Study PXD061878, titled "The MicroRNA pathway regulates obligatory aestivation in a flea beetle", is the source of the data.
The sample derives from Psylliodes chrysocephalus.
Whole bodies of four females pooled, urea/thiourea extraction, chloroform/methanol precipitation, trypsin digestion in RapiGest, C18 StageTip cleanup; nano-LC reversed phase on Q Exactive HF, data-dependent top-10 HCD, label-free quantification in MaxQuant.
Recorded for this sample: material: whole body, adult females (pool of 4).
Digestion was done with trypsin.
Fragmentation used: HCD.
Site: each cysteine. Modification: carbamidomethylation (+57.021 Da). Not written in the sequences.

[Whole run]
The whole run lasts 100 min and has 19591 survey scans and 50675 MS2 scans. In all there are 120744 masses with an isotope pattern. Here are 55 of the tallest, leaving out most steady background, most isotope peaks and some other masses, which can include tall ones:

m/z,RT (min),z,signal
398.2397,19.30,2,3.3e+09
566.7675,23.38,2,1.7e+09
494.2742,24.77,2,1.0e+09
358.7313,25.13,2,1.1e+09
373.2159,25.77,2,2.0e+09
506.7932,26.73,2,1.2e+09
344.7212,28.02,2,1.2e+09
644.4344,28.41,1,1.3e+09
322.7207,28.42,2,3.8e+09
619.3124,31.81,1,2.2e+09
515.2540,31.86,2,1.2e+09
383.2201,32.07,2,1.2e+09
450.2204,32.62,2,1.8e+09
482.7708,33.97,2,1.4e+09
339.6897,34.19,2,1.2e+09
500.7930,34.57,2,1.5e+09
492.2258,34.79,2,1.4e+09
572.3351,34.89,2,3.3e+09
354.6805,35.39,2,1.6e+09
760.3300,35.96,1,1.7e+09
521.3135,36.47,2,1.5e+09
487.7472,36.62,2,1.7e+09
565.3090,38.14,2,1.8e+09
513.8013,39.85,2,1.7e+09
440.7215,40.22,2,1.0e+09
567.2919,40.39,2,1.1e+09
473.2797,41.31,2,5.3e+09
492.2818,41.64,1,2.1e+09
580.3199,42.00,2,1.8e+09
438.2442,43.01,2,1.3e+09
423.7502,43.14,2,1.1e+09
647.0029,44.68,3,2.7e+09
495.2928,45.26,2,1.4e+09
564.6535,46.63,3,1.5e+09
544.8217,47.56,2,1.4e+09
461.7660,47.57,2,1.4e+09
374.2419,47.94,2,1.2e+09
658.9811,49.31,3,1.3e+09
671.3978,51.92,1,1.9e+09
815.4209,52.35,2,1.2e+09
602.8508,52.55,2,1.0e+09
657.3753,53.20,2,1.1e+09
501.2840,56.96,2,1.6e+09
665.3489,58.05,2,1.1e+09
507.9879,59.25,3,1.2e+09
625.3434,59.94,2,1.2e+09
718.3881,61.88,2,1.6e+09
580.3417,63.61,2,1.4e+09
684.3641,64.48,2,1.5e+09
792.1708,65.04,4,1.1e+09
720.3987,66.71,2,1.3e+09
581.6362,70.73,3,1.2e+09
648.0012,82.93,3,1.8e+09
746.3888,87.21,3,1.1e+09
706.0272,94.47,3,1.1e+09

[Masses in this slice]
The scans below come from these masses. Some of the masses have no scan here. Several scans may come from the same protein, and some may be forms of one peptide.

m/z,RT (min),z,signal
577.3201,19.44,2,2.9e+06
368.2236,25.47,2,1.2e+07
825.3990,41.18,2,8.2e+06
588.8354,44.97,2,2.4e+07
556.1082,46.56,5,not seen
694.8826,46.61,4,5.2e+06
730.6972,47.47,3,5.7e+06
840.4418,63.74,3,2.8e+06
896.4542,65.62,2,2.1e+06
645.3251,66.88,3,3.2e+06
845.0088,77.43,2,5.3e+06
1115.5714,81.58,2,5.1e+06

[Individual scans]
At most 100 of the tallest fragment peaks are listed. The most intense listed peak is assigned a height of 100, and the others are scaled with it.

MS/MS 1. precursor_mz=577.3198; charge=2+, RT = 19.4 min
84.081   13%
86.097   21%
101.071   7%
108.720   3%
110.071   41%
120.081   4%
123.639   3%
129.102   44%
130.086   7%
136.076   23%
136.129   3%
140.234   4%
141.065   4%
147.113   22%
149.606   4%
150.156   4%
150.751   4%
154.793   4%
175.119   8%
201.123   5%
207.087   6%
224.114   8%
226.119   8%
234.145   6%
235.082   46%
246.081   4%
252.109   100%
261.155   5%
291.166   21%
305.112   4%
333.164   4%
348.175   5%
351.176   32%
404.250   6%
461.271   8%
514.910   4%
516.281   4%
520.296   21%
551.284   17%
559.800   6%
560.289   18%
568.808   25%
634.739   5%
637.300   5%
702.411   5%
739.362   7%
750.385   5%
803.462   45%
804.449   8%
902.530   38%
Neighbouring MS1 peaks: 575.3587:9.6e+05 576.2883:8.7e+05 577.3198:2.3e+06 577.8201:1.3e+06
Assigned peaks: y1 +K 147.11; y2 +S 234.15; y3 +G 291.17; y4 +L 404.25; y7 +ANI 702.41; y8 +T 803.46; y9 +V 902.53; y10^2+ +H 520.30; b2 +NH 252.11; b3 +V 351.18; b6 +TAN 637.30; b7 +I 750.39; y1-H2O 129.10; y1-NH3 130.09; b2-NH3 235.08; b3-H2O 333.16; a2 224.11; precursor-NH3^2+ 568.81; internal VT 201.12; imm. K-NH3 84.08; imm. L/I 86.10; imm. H 110.07
Assignment: NHVTANILGSK
Probability: 0.99

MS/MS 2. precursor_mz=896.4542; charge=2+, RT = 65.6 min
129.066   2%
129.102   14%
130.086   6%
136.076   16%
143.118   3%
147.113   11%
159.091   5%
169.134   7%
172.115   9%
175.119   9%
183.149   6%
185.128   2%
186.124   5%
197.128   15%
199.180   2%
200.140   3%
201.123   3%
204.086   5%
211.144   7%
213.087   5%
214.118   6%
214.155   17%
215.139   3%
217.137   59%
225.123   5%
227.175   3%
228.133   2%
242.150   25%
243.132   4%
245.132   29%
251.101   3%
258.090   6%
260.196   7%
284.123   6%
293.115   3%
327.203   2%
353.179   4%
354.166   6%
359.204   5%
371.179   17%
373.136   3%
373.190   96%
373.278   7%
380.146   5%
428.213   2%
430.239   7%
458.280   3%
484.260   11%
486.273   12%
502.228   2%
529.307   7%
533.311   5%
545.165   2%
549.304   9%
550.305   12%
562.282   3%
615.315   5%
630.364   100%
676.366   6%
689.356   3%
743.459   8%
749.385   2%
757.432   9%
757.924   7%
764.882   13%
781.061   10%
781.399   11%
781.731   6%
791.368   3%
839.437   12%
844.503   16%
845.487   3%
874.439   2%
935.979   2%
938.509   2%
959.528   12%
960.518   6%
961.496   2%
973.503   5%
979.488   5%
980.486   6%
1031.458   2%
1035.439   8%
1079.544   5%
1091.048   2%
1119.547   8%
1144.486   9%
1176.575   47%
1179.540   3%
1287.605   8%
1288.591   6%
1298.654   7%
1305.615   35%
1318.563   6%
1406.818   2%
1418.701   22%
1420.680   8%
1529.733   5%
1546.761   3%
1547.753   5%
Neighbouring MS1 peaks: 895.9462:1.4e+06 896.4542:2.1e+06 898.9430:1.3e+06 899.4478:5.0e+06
Assigned peaks: y1 +K 147.11; y2 +L 260.20; y3 +L 373.28; y4 +C 533.31; y5 +P 630.36; y7 +TL 844.50; y8 +D 959.53; y9 +C 1119.55; y10 +G 1176.58; y11 +E 1305.62; y12 +I 1418.70; y13 +Q 1546.76; b2 +MI 245.13; b3 +Q 373.19; b4 +I 486.27; b5 +E 615.32; y1-H2O 129.10; y1-NH3 130.09; y11-H2O 1287.61; y11-NH3 1288.59; y13-NH3 1529.73; y13-H2O^2+ 764.88; a2 217.14; a4 458.28; internal LP-CO 183.15; internal TL-H2O 197.13; internal LL-CO 199.18; internal LP 211.14; internal IQ-CO 214.16; internal TL 215.14; internal IE-H2O 225.12; internal LL 227.18; internal IQ 242.15; internal IE 243.13; internal PC 258.09; internal QIEG 428.21; internal LPCL 484.26; y13 iso1 1547.75
Assignment: MIQIEGCDTLPCLLK via the M+1 peak
Probability: 0.90

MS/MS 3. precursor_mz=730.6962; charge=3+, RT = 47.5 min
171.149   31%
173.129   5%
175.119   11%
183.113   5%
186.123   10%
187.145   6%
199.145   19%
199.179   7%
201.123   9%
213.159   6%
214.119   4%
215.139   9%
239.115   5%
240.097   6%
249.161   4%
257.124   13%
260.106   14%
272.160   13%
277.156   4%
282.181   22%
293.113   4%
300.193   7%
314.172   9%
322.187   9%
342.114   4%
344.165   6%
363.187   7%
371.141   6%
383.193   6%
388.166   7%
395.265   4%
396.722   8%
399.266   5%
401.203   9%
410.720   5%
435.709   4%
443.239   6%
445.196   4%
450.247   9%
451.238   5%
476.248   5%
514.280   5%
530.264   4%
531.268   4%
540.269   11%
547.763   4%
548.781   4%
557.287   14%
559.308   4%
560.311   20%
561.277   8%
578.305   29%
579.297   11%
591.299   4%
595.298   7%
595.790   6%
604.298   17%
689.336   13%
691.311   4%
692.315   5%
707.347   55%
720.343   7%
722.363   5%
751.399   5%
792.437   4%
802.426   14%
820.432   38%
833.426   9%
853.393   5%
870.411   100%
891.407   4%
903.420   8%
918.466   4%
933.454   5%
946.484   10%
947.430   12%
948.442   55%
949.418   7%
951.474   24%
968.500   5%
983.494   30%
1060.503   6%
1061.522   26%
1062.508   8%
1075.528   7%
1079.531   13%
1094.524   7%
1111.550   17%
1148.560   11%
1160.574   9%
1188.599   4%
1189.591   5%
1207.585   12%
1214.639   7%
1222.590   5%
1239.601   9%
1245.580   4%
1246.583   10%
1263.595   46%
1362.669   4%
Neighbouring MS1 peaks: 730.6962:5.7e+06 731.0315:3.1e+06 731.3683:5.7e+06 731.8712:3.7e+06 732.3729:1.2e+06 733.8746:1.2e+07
Assigned peaks: y1 +R 175.12; y2 +F 322.19; y3 +Q 450.25; y4 +Q 578.31; y6 +YE 870.41; y6^2+ 435.71; y7 +I 983.49; y8 +Q 1111.55; y9 +Q 1239.60; b3 +ELA 314.17; b6 +HQQ 707.35; b7 +I 820.43; b7^2+ 410.72; b8 +M 951.47; b9 +Q 1079.53; b9^2+ 540.27; b10 +Q 1207.59; b10^2+ 604.30; y6-NH3 853.39; y8-NH3 1094.52; y8-NH3^2+ 547.76; y9-NH3 1222.59; b5-H2O 561.28; b6-H2O 689.34; b7-H2O 802.43; b8-H2O 933.45; b9-H2O 1061.52; b9-NH3 1062.51; b9-H2O^2+ 531.27; b10-H2O^2+ 595.30; b10-NH3^2+ 595.79; a2 215.14; a7 792.44; internal IY-CO 249.16; internal QQ 257.12; internal MQ 260.11; internal IY 277.16; internal YE 293.11; internal MQQ 388.17
Assignment: ELAHQQIMQQIYEQQFR
Probability: 0.75
Also possible: something else (prob. 0.25)

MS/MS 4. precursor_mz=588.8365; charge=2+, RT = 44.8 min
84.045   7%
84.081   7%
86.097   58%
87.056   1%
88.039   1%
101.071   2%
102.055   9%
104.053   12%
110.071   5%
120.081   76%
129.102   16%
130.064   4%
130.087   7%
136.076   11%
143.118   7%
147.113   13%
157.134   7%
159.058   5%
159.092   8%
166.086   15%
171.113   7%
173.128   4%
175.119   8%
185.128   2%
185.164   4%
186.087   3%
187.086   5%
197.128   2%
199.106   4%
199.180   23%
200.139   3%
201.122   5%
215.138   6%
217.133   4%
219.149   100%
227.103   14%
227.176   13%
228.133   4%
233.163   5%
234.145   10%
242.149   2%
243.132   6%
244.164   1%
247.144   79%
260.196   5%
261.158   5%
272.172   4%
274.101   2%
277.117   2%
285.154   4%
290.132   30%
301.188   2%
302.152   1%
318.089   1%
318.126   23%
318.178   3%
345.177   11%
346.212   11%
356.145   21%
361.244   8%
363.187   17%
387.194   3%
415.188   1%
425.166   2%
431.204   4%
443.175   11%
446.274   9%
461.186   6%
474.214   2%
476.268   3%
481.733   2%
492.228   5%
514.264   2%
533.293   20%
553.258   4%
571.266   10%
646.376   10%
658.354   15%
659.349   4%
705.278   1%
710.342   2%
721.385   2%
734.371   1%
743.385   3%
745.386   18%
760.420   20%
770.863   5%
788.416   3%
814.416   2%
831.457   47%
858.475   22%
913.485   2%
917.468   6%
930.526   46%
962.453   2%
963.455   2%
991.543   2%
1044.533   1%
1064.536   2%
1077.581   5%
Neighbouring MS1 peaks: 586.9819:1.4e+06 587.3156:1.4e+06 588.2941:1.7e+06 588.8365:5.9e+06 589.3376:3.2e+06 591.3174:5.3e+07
Assigned peaks: y1 +K 147.11; y2 +L 260.20; y3 +T 361.24; y4 +D 476.27; y5 +G 533.29; y6 +I 646.38; y7 +N 760.42; y8 +A 831.46; y9 +V 930.53; b2 +VF 247.14; b3 +V 346.21; b9 917.47; y1-H2O 129.10; y1-NH3 130.09; b5-NH3 514.26; a2 219.15; internal VA-CO 143.12; internal VA 171.11; internal AN 186.09; internal TL-H2O 197.13; internal NI-CO 200.14; internal TL 215.14; internal NI 228.13; internal GDT 274.10; internal VAN 285.15; imm. K-NH3 84.08; imm. L/I 86.10; imm. N 87.06; imm. D 88.04; imm. F 120.08
Assignment: VFVANIGDTLK
Probability: 0.99

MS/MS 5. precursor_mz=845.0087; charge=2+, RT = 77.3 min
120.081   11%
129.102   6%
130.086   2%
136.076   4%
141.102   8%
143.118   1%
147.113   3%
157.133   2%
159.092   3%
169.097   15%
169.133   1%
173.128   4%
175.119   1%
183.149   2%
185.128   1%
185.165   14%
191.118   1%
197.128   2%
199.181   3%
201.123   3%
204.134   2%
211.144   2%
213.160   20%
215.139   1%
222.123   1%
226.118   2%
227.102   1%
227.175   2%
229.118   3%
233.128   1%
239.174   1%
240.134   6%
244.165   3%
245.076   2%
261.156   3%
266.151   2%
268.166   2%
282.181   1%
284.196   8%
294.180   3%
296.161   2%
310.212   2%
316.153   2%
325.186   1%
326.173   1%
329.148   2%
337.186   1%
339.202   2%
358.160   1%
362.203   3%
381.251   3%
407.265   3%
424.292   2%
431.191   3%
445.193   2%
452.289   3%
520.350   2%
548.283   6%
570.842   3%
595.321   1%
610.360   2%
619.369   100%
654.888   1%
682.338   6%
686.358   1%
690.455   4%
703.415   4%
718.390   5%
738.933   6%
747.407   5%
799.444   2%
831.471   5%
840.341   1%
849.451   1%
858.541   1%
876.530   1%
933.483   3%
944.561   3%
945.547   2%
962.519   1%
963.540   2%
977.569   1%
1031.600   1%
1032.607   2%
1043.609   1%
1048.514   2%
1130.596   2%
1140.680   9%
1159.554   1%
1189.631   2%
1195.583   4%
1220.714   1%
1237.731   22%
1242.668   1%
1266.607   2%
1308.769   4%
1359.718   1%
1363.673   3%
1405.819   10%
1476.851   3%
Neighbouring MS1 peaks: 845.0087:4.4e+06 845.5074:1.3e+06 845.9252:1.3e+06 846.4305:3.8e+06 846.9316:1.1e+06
Assigned peaks: y1 +K 147.11; y2 +N 261.16; y3 +T 362.20; y4 +W 548.28; y6 +GI 718.39; y7 +L 831.47; y8 +I 944.56; y10 +PV 1140.68; y10^2+ 570.84; y11 +P 1237.73; y11^2+ 619.37; y12 +A 1308.77; y12^2+ 654.89; y13 +P 1405.82; y13^2+ 703.42; y14 +A 1476.85; y14^2+ 738.93; b2 +IV 213.16; b3 +A 284.20; b4 +P 381.25; b5 +A 452.29; b9 858.54; y1-H2O 129.10; y1-NH3 130.09; y11-NH3 1220.71; y11-H2O^2+ 610.36; a2 185.17; a5 424.29; internal AP-CO 141.10; internal AP 169.10; internal PV-CO 169.13; internal PV 197.13; internal IL-CO 199.18; internal IL 227.18; internal APA 240.13; internal PAP 266.15; internal VAP 268.17; internal PPV 294.18; internal PVI 310.21; internal APAP 337.19; internal VAPA 339.20; internal PPVI 407.27; internal PPVIL 520.35; imm. W 159.09
Assignment: IVAPAPPVILGIWTNK
Probability: 0.99
Likely also present: LDVPAFDWPTASFPK (2+, m/z 845.93): b2 229.12; y2 244.17; y7 747.41; y8 933.48; y9 1048.51; y10 1195.58; y11 1266.61; y12 1363.67

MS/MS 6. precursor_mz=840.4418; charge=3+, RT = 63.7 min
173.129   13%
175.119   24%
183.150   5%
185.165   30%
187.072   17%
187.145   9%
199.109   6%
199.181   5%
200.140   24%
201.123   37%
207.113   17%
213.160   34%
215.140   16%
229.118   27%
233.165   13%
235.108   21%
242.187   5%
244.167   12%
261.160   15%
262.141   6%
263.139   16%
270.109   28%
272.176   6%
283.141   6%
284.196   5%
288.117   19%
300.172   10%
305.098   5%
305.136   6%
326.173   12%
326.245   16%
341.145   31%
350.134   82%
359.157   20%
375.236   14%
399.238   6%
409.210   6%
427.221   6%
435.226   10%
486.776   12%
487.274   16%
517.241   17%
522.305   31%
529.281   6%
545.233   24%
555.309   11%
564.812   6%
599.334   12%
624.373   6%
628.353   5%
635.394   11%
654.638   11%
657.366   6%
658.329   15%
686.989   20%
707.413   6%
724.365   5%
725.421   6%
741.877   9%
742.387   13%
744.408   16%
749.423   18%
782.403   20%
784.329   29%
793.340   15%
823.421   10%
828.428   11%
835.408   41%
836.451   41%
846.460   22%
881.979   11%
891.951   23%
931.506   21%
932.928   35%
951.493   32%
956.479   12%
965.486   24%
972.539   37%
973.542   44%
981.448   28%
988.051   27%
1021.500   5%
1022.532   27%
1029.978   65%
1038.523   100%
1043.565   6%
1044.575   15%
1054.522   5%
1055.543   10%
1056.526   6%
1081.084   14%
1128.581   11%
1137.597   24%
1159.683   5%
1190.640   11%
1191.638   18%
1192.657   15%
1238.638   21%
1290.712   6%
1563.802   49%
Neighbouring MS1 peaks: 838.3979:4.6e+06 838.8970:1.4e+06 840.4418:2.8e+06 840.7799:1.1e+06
Assigned peaks: y1 +R 175.12; y3 +TV 375.24; y4 +F 522.31; y5 +I 635.39; y6 +N 749.42; y8 +DS 951.49; y9 +S 1038.52; y10 +V 1137.60; y11 +T 1238.64; y14 +PEV 1563.80; y14^2+ 782.40; y15^2+ +K 846.46; y16^2+ +A 881.98; y17^2+ +V 931.51; y18^2+ +I 988.05; y19^2+ +W 1081.08; b2 +GE 187.07; b3 +T 288.12; b4 +A 359.16; b5 +W 545.23; b6 +I 658.33; b8 +VA 828.43; y9-NH3 1021.50; b3-H2O 270.11; b4-H2O 341.15; a5 517.24; internal IVA 284.20; internal PEV 326.17; internal WIV 399.24; internal PEVT 427.22
Assignment: GETAWIVAKPEVTVSDSNIFTVR
Probability: 0.99

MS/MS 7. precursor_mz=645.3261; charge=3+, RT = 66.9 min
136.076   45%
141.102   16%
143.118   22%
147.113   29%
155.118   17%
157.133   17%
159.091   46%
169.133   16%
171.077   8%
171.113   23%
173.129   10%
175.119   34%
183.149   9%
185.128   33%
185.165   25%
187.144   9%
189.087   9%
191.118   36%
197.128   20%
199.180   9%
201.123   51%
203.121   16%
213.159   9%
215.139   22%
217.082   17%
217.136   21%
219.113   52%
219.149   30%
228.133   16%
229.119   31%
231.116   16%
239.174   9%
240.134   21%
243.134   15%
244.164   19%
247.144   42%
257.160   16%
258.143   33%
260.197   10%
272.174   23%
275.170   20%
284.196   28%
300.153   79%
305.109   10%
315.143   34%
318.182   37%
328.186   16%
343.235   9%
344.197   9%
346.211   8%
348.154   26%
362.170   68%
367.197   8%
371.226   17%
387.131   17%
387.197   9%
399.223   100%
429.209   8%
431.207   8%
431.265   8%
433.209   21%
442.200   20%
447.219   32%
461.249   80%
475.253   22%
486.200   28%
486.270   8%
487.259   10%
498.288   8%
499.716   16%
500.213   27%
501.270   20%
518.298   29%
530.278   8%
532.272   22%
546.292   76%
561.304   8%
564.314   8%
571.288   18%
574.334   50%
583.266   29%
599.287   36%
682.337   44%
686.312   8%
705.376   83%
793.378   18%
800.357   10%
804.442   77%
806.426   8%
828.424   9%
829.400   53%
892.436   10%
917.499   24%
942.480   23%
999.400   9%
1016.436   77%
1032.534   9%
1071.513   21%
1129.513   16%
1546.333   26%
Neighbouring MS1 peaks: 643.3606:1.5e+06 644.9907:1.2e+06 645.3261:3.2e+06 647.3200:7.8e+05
Assigned peaks: y1 +K 147.11; y2 +Q 275.17; y3 +W 461.25; y4 +I 574.33; y5 +M 705.38; y6 +V 804.44; y8 +DI 1032.53; b4 500.21; b5 +V 599.29; b6 +S 686.31; b7 +N 800.36; b9 +TD 1016.44; b10 +I 1129.51; y2-H2O 257.16; y2-NH3 258.14; b9-NH3 999.40; a2 183.15; a5 571.29; internal DIV 328.19; internal IVM 344.20; internal PCE 387.13; internal MIW 431.21; internal PCEV 486.20; internal VMIW 530.28; imm. W 159.09
Assignment: LPCEVSNTDIVMIWQK via the M+1 peak
Probability: 0.99

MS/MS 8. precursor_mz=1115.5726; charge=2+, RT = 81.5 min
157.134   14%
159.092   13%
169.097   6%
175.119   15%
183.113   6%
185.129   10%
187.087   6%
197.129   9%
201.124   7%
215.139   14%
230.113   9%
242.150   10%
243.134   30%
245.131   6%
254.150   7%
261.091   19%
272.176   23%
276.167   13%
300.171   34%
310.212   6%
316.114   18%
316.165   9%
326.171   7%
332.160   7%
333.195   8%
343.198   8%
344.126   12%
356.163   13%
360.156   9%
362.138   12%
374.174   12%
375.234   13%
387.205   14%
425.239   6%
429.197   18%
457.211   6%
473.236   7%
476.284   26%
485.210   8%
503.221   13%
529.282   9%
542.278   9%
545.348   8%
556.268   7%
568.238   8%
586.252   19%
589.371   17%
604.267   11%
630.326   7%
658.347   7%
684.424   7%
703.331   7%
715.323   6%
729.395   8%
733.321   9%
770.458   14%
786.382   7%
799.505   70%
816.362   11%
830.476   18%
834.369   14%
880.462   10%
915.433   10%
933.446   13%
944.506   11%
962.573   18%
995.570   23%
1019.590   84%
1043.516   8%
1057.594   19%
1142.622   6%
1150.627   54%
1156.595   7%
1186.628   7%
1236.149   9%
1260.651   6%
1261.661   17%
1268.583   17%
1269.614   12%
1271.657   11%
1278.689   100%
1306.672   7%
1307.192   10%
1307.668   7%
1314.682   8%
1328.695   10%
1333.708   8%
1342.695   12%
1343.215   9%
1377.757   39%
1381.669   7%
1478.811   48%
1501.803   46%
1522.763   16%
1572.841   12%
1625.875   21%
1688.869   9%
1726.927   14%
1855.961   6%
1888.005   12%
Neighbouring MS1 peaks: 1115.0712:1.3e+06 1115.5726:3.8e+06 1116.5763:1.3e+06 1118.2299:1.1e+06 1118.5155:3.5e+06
Assigned peaks: y1 +R 175.12; y2 +T 276.17; y3 +V 375.23; y4 +T 476.28; y5 +L 589.37; y7 +PI 799.51; y8 +Y 962.57; y9 +G 1019.59; y10 +M 1150.63; y11 +Q 1278.69; y12 +V 1377.76; y13 +T 1478.81; y14 +F 1625.88; y15 +T 1726.93; y16 +E 1855.96; b2 +EL 243.13; b3 +M 374.17; b4 +E 503.22; b5 +T 604.27; y11-NH3 1261.66; b3-H2O 356.16; b4-H2O 485.21; b5-H2O 586.25; b6-H2O 733.32; b7-H2O 834.37; b8-H2O 933.45; a2 215.14; internal TV-H2O 183.11; internal TV 201.12; internal LM 245.13; internal ME 261.09; internal MET-H2O 344.13; internal MET 362.14
Assignment: ELMETFTVQMGYPILTVTR via the M+1 peak
Probability: 0.90

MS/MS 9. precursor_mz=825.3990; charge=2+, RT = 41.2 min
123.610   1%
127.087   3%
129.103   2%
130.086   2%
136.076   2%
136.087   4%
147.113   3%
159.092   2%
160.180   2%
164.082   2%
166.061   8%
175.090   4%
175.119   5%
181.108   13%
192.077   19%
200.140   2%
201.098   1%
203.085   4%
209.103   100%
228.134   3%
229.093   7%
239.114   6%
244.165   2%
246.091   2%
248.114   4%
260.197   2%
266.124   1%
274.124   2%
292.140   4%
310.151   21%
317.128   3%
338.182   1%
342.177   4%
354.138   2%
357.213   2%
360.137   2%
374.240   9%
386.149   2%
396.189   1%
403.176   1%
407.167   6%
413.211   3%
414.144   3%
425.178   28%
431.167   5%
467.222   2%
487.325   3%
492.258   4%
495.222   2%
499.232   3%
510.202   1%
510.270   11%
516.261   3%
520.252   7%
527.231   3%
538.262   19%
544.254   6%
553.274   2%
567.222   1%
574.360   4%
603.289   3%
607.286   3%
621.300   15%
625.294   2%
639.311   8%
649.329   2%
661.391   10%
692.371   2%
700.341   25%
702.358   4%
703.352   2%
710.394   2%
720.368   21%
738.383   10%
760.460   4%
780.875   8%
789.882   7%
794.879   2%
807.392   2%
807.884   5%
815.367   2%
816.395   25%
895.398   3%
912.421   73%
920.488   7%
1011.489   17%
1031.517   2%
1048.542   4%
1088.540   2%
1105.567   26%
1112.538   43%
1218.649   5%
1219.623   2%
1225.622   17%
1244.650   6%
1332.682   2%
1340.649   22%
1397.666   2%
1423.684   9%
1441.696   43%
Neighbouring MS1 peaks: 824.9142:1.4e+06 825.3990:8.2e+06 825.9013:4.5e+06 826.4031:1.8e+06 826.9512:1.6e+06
Assigned peaks: no ion series assigned
Assignment: no confident match

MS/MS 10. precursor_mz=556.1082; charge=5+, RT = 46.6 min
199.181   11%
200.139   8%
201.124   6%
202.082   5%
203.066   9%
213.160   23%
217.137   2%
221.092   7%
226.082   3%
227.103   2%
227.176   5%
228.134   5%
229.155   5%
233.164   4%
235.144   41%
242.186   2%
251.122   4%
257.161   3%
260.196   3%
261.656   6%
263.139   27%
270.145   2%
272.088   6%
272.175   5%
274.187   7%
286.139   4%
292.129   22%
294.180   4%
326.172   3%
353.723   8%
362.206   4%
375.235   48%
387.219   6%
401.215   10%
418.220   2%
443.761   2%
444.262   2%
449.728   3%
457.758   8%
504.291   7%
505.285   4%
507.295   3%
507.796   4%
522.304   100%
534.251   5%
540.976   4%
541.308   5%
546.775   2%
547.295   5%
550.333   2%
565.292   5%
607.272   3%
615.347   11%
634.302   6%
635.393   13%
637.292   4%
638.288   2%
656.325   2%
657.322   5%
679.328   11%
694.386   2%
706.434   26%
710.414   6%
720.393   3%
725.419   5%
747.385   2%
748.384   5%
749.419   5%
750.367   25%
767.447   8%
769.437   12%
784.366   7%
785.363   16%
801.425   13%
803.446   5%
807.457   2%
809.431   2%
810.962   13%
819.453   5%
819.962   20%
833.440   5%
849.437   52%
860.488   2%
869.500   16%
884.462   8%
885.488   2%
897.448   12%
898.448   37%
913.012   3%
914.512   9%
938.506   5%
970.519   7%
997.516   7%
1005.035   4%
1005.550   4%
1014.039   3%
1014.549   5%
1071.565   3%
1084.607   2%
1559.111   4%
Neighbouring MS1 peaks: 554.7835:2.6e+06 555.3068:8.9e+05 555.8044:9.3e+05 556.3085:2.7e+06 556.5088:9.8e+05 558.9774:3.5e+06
Assigned peaks: y2 +VR 274.19; y3 +T 375.24; y4 +F 522.30; y4^2+ 261.66; y5 +I 635.39; y6 +N 749.42; b6 615.35; b7 +W 801.43; b7^2+ 401.22; b8 +I 914.51; b8^2+ 457.76; b9^2+ +V 507.30; b10 +A 1084.61; b10^3+ 362.21; b14^2+ 769.44; b15^2+ +T 819.96; b16^2+ +V 869.50; b17^2+ +S 913.01; b18^2+ +D 970.52; b19^2+ +S 1014.04; y2-NH3 257.16; y4-H2O 504.29; y4-NH3 505.29; b15-H2O^2+ 810.96; b16-H2O^2+ 860.49; b19-H2O^2+ 1005.04; internal PEV 326.17; b9^2+ iso1 507.80; b19^2+ iso1 1014.55
Assignment: KKGETAWIVAKPEVTVSDSNIFTVR via the M+1 peak
Probability: 0.99

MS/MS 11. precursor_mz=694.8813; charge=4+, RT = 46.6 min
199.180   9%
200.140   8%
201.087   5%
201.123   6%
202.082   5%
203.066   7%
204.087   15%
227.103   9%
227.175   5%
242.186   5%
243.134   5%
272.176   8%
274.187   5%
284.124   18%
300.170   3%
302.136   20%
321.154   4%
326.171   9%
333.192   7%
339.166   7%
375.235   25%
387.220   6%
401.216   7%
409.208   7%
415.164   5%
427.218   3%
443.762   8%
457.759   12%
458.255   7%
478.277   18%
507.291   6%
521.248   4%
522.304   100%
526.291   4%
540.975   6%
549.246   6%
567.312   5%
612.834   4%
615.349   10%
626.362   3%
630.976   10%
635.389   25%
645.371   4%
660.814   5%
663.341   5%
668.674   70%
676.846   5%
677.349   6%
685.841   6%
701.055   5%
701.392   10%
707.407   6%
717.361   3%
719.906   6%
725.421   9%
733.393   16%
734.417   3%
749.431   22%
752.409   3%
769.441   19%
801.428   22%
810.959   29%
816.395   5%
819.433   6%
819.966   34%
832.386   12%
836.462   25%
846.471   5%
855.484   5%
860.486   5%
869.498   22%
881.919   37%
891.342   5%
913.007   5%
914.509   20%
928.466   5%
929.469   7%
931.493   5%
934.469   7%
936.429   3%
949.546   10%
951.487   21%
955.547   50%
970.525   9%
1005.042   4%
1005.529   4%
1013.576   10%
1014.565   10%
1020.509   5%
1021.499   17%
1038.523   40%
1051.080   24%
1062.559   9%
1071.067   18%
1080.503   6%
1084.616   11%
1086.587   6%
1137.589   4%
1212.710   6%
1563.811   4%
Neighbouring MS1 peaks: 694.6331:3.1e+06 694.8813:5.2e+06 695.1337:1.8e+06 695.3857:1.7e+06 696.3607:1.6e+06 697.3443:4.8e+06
Assigned peaks: y2 +VR 274.19; y3 +T 375.24; y4 +F 522.30; y5 +I 635.39; y6 +N 749.43; y7 +S 836.46; y8 +D 951.49; y9 +S 1038.52; y10 +V 1137.59; y14 1563.81; b6 615.35; b7 +W 801.43; b7^2+ 401.22; b8 +I 914.51; b8^2+ 457.76; b9 +V 1013.58; b9^2+ 507.29; b10 +A 1084.62; b11 +K 1212.71; b13^2+ +PE 719.91; b14^2+ +V 769.44; b15^2+ +T 819.97; b16^2+ +V 869.50; b17^2+ +S 913.01; b18^2+ +D 970.53; b20^2+ +SN 1071.07; y7-NH3 819.43; y8-NH3 934.47; y9-H2O 1020.51; y9-NH3 1021.50; b15-H2O^2+ 810.96; b16-H2O^2+ 860.49; b19-H2O^2+ 1005.04; b19-NH3^2+ 1005.53; b20-NH3^2+ 1062.56; internal AK 200.14; internal VT 201.12; internal SN 202.08; internal SD 203.07; internal PE 227.10; internal WI-CO 272.18; internal ETA-H2O 284.12; internal WI 300.17; internal ETA 302.14; internal PEV 326.17; internal PEVT 427.22; internal PEVTV 526.29
Assignment: KKGETAWIVAKPEVTVSDSNIFTVR via the M+1 peak
Probability: 0.99

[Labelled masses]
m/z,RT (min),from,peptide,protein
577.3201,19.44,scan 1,NHVTANILGSK,MD-2-related lipid-recognition domain-containing protein (A0A9P0CLE4)
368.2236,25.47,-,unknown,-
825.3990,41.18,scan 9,unknown,-
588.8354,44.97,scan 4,VFVANIGDTLK,Ig-like domain-containing protein (A0A9P0GKQ7)
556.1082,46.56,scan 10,KKGETAWIVAKPEVTVSDSNIFTVR via the M+1 peak,Ig-like domain-containing protein (A0A9P0GKQ7)
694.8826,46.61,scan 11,KKGETAWIVAKPEVTVSDSNIFTVR via the M+1 peak,Ig-like domain-containing protein (A0A9P0GKQ7)
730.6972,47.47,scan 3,ELAHQQIMQQIYEQQFR (uncertain),-
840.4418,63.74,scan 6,GETAWIVAKPEVTVSDSNIFTVR,Ig-like domain-containing protein (A0A9P0GKQ7)
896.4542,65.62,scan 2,MIQIEGCDTLPCLLK via the M+1 peak,MD-2-related lipid-recognition domain-containing protein (A0A9P0CLE4)
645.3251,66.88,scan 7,LPCEVSNTDIVMIWQK via the M+1 peak,Ig-like domain-containing protein (A0A9P0GKQ7)
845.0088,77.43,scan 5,IVAPAPPVILGIWTNK,Ig-like domain-containing protein (A0A9P0GKQ7)
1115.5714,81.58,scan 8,ELMETFTVQMGYPILTVTR via the M+1 peak,Aminopeptidase (A0A9P0D0I1)

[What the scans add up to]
- Scans 1 and 2: 2 peptides of MD-2-related lipid-recognition domain-containing protein (PSYICH_LOCUS2449, A0A9P0CLE4). These scans cover residues 34-48 and 70-80 of its 156 residues.
- Scans 4, 5, 6, 7, 10 and 11: 5 peptides of Ig-like domain-containing protein (PSYICH_LOCUS13804, A0A9P0GKQ7). These scans cover residues 81-107, 166-181 and 393-417 of its 531 residues.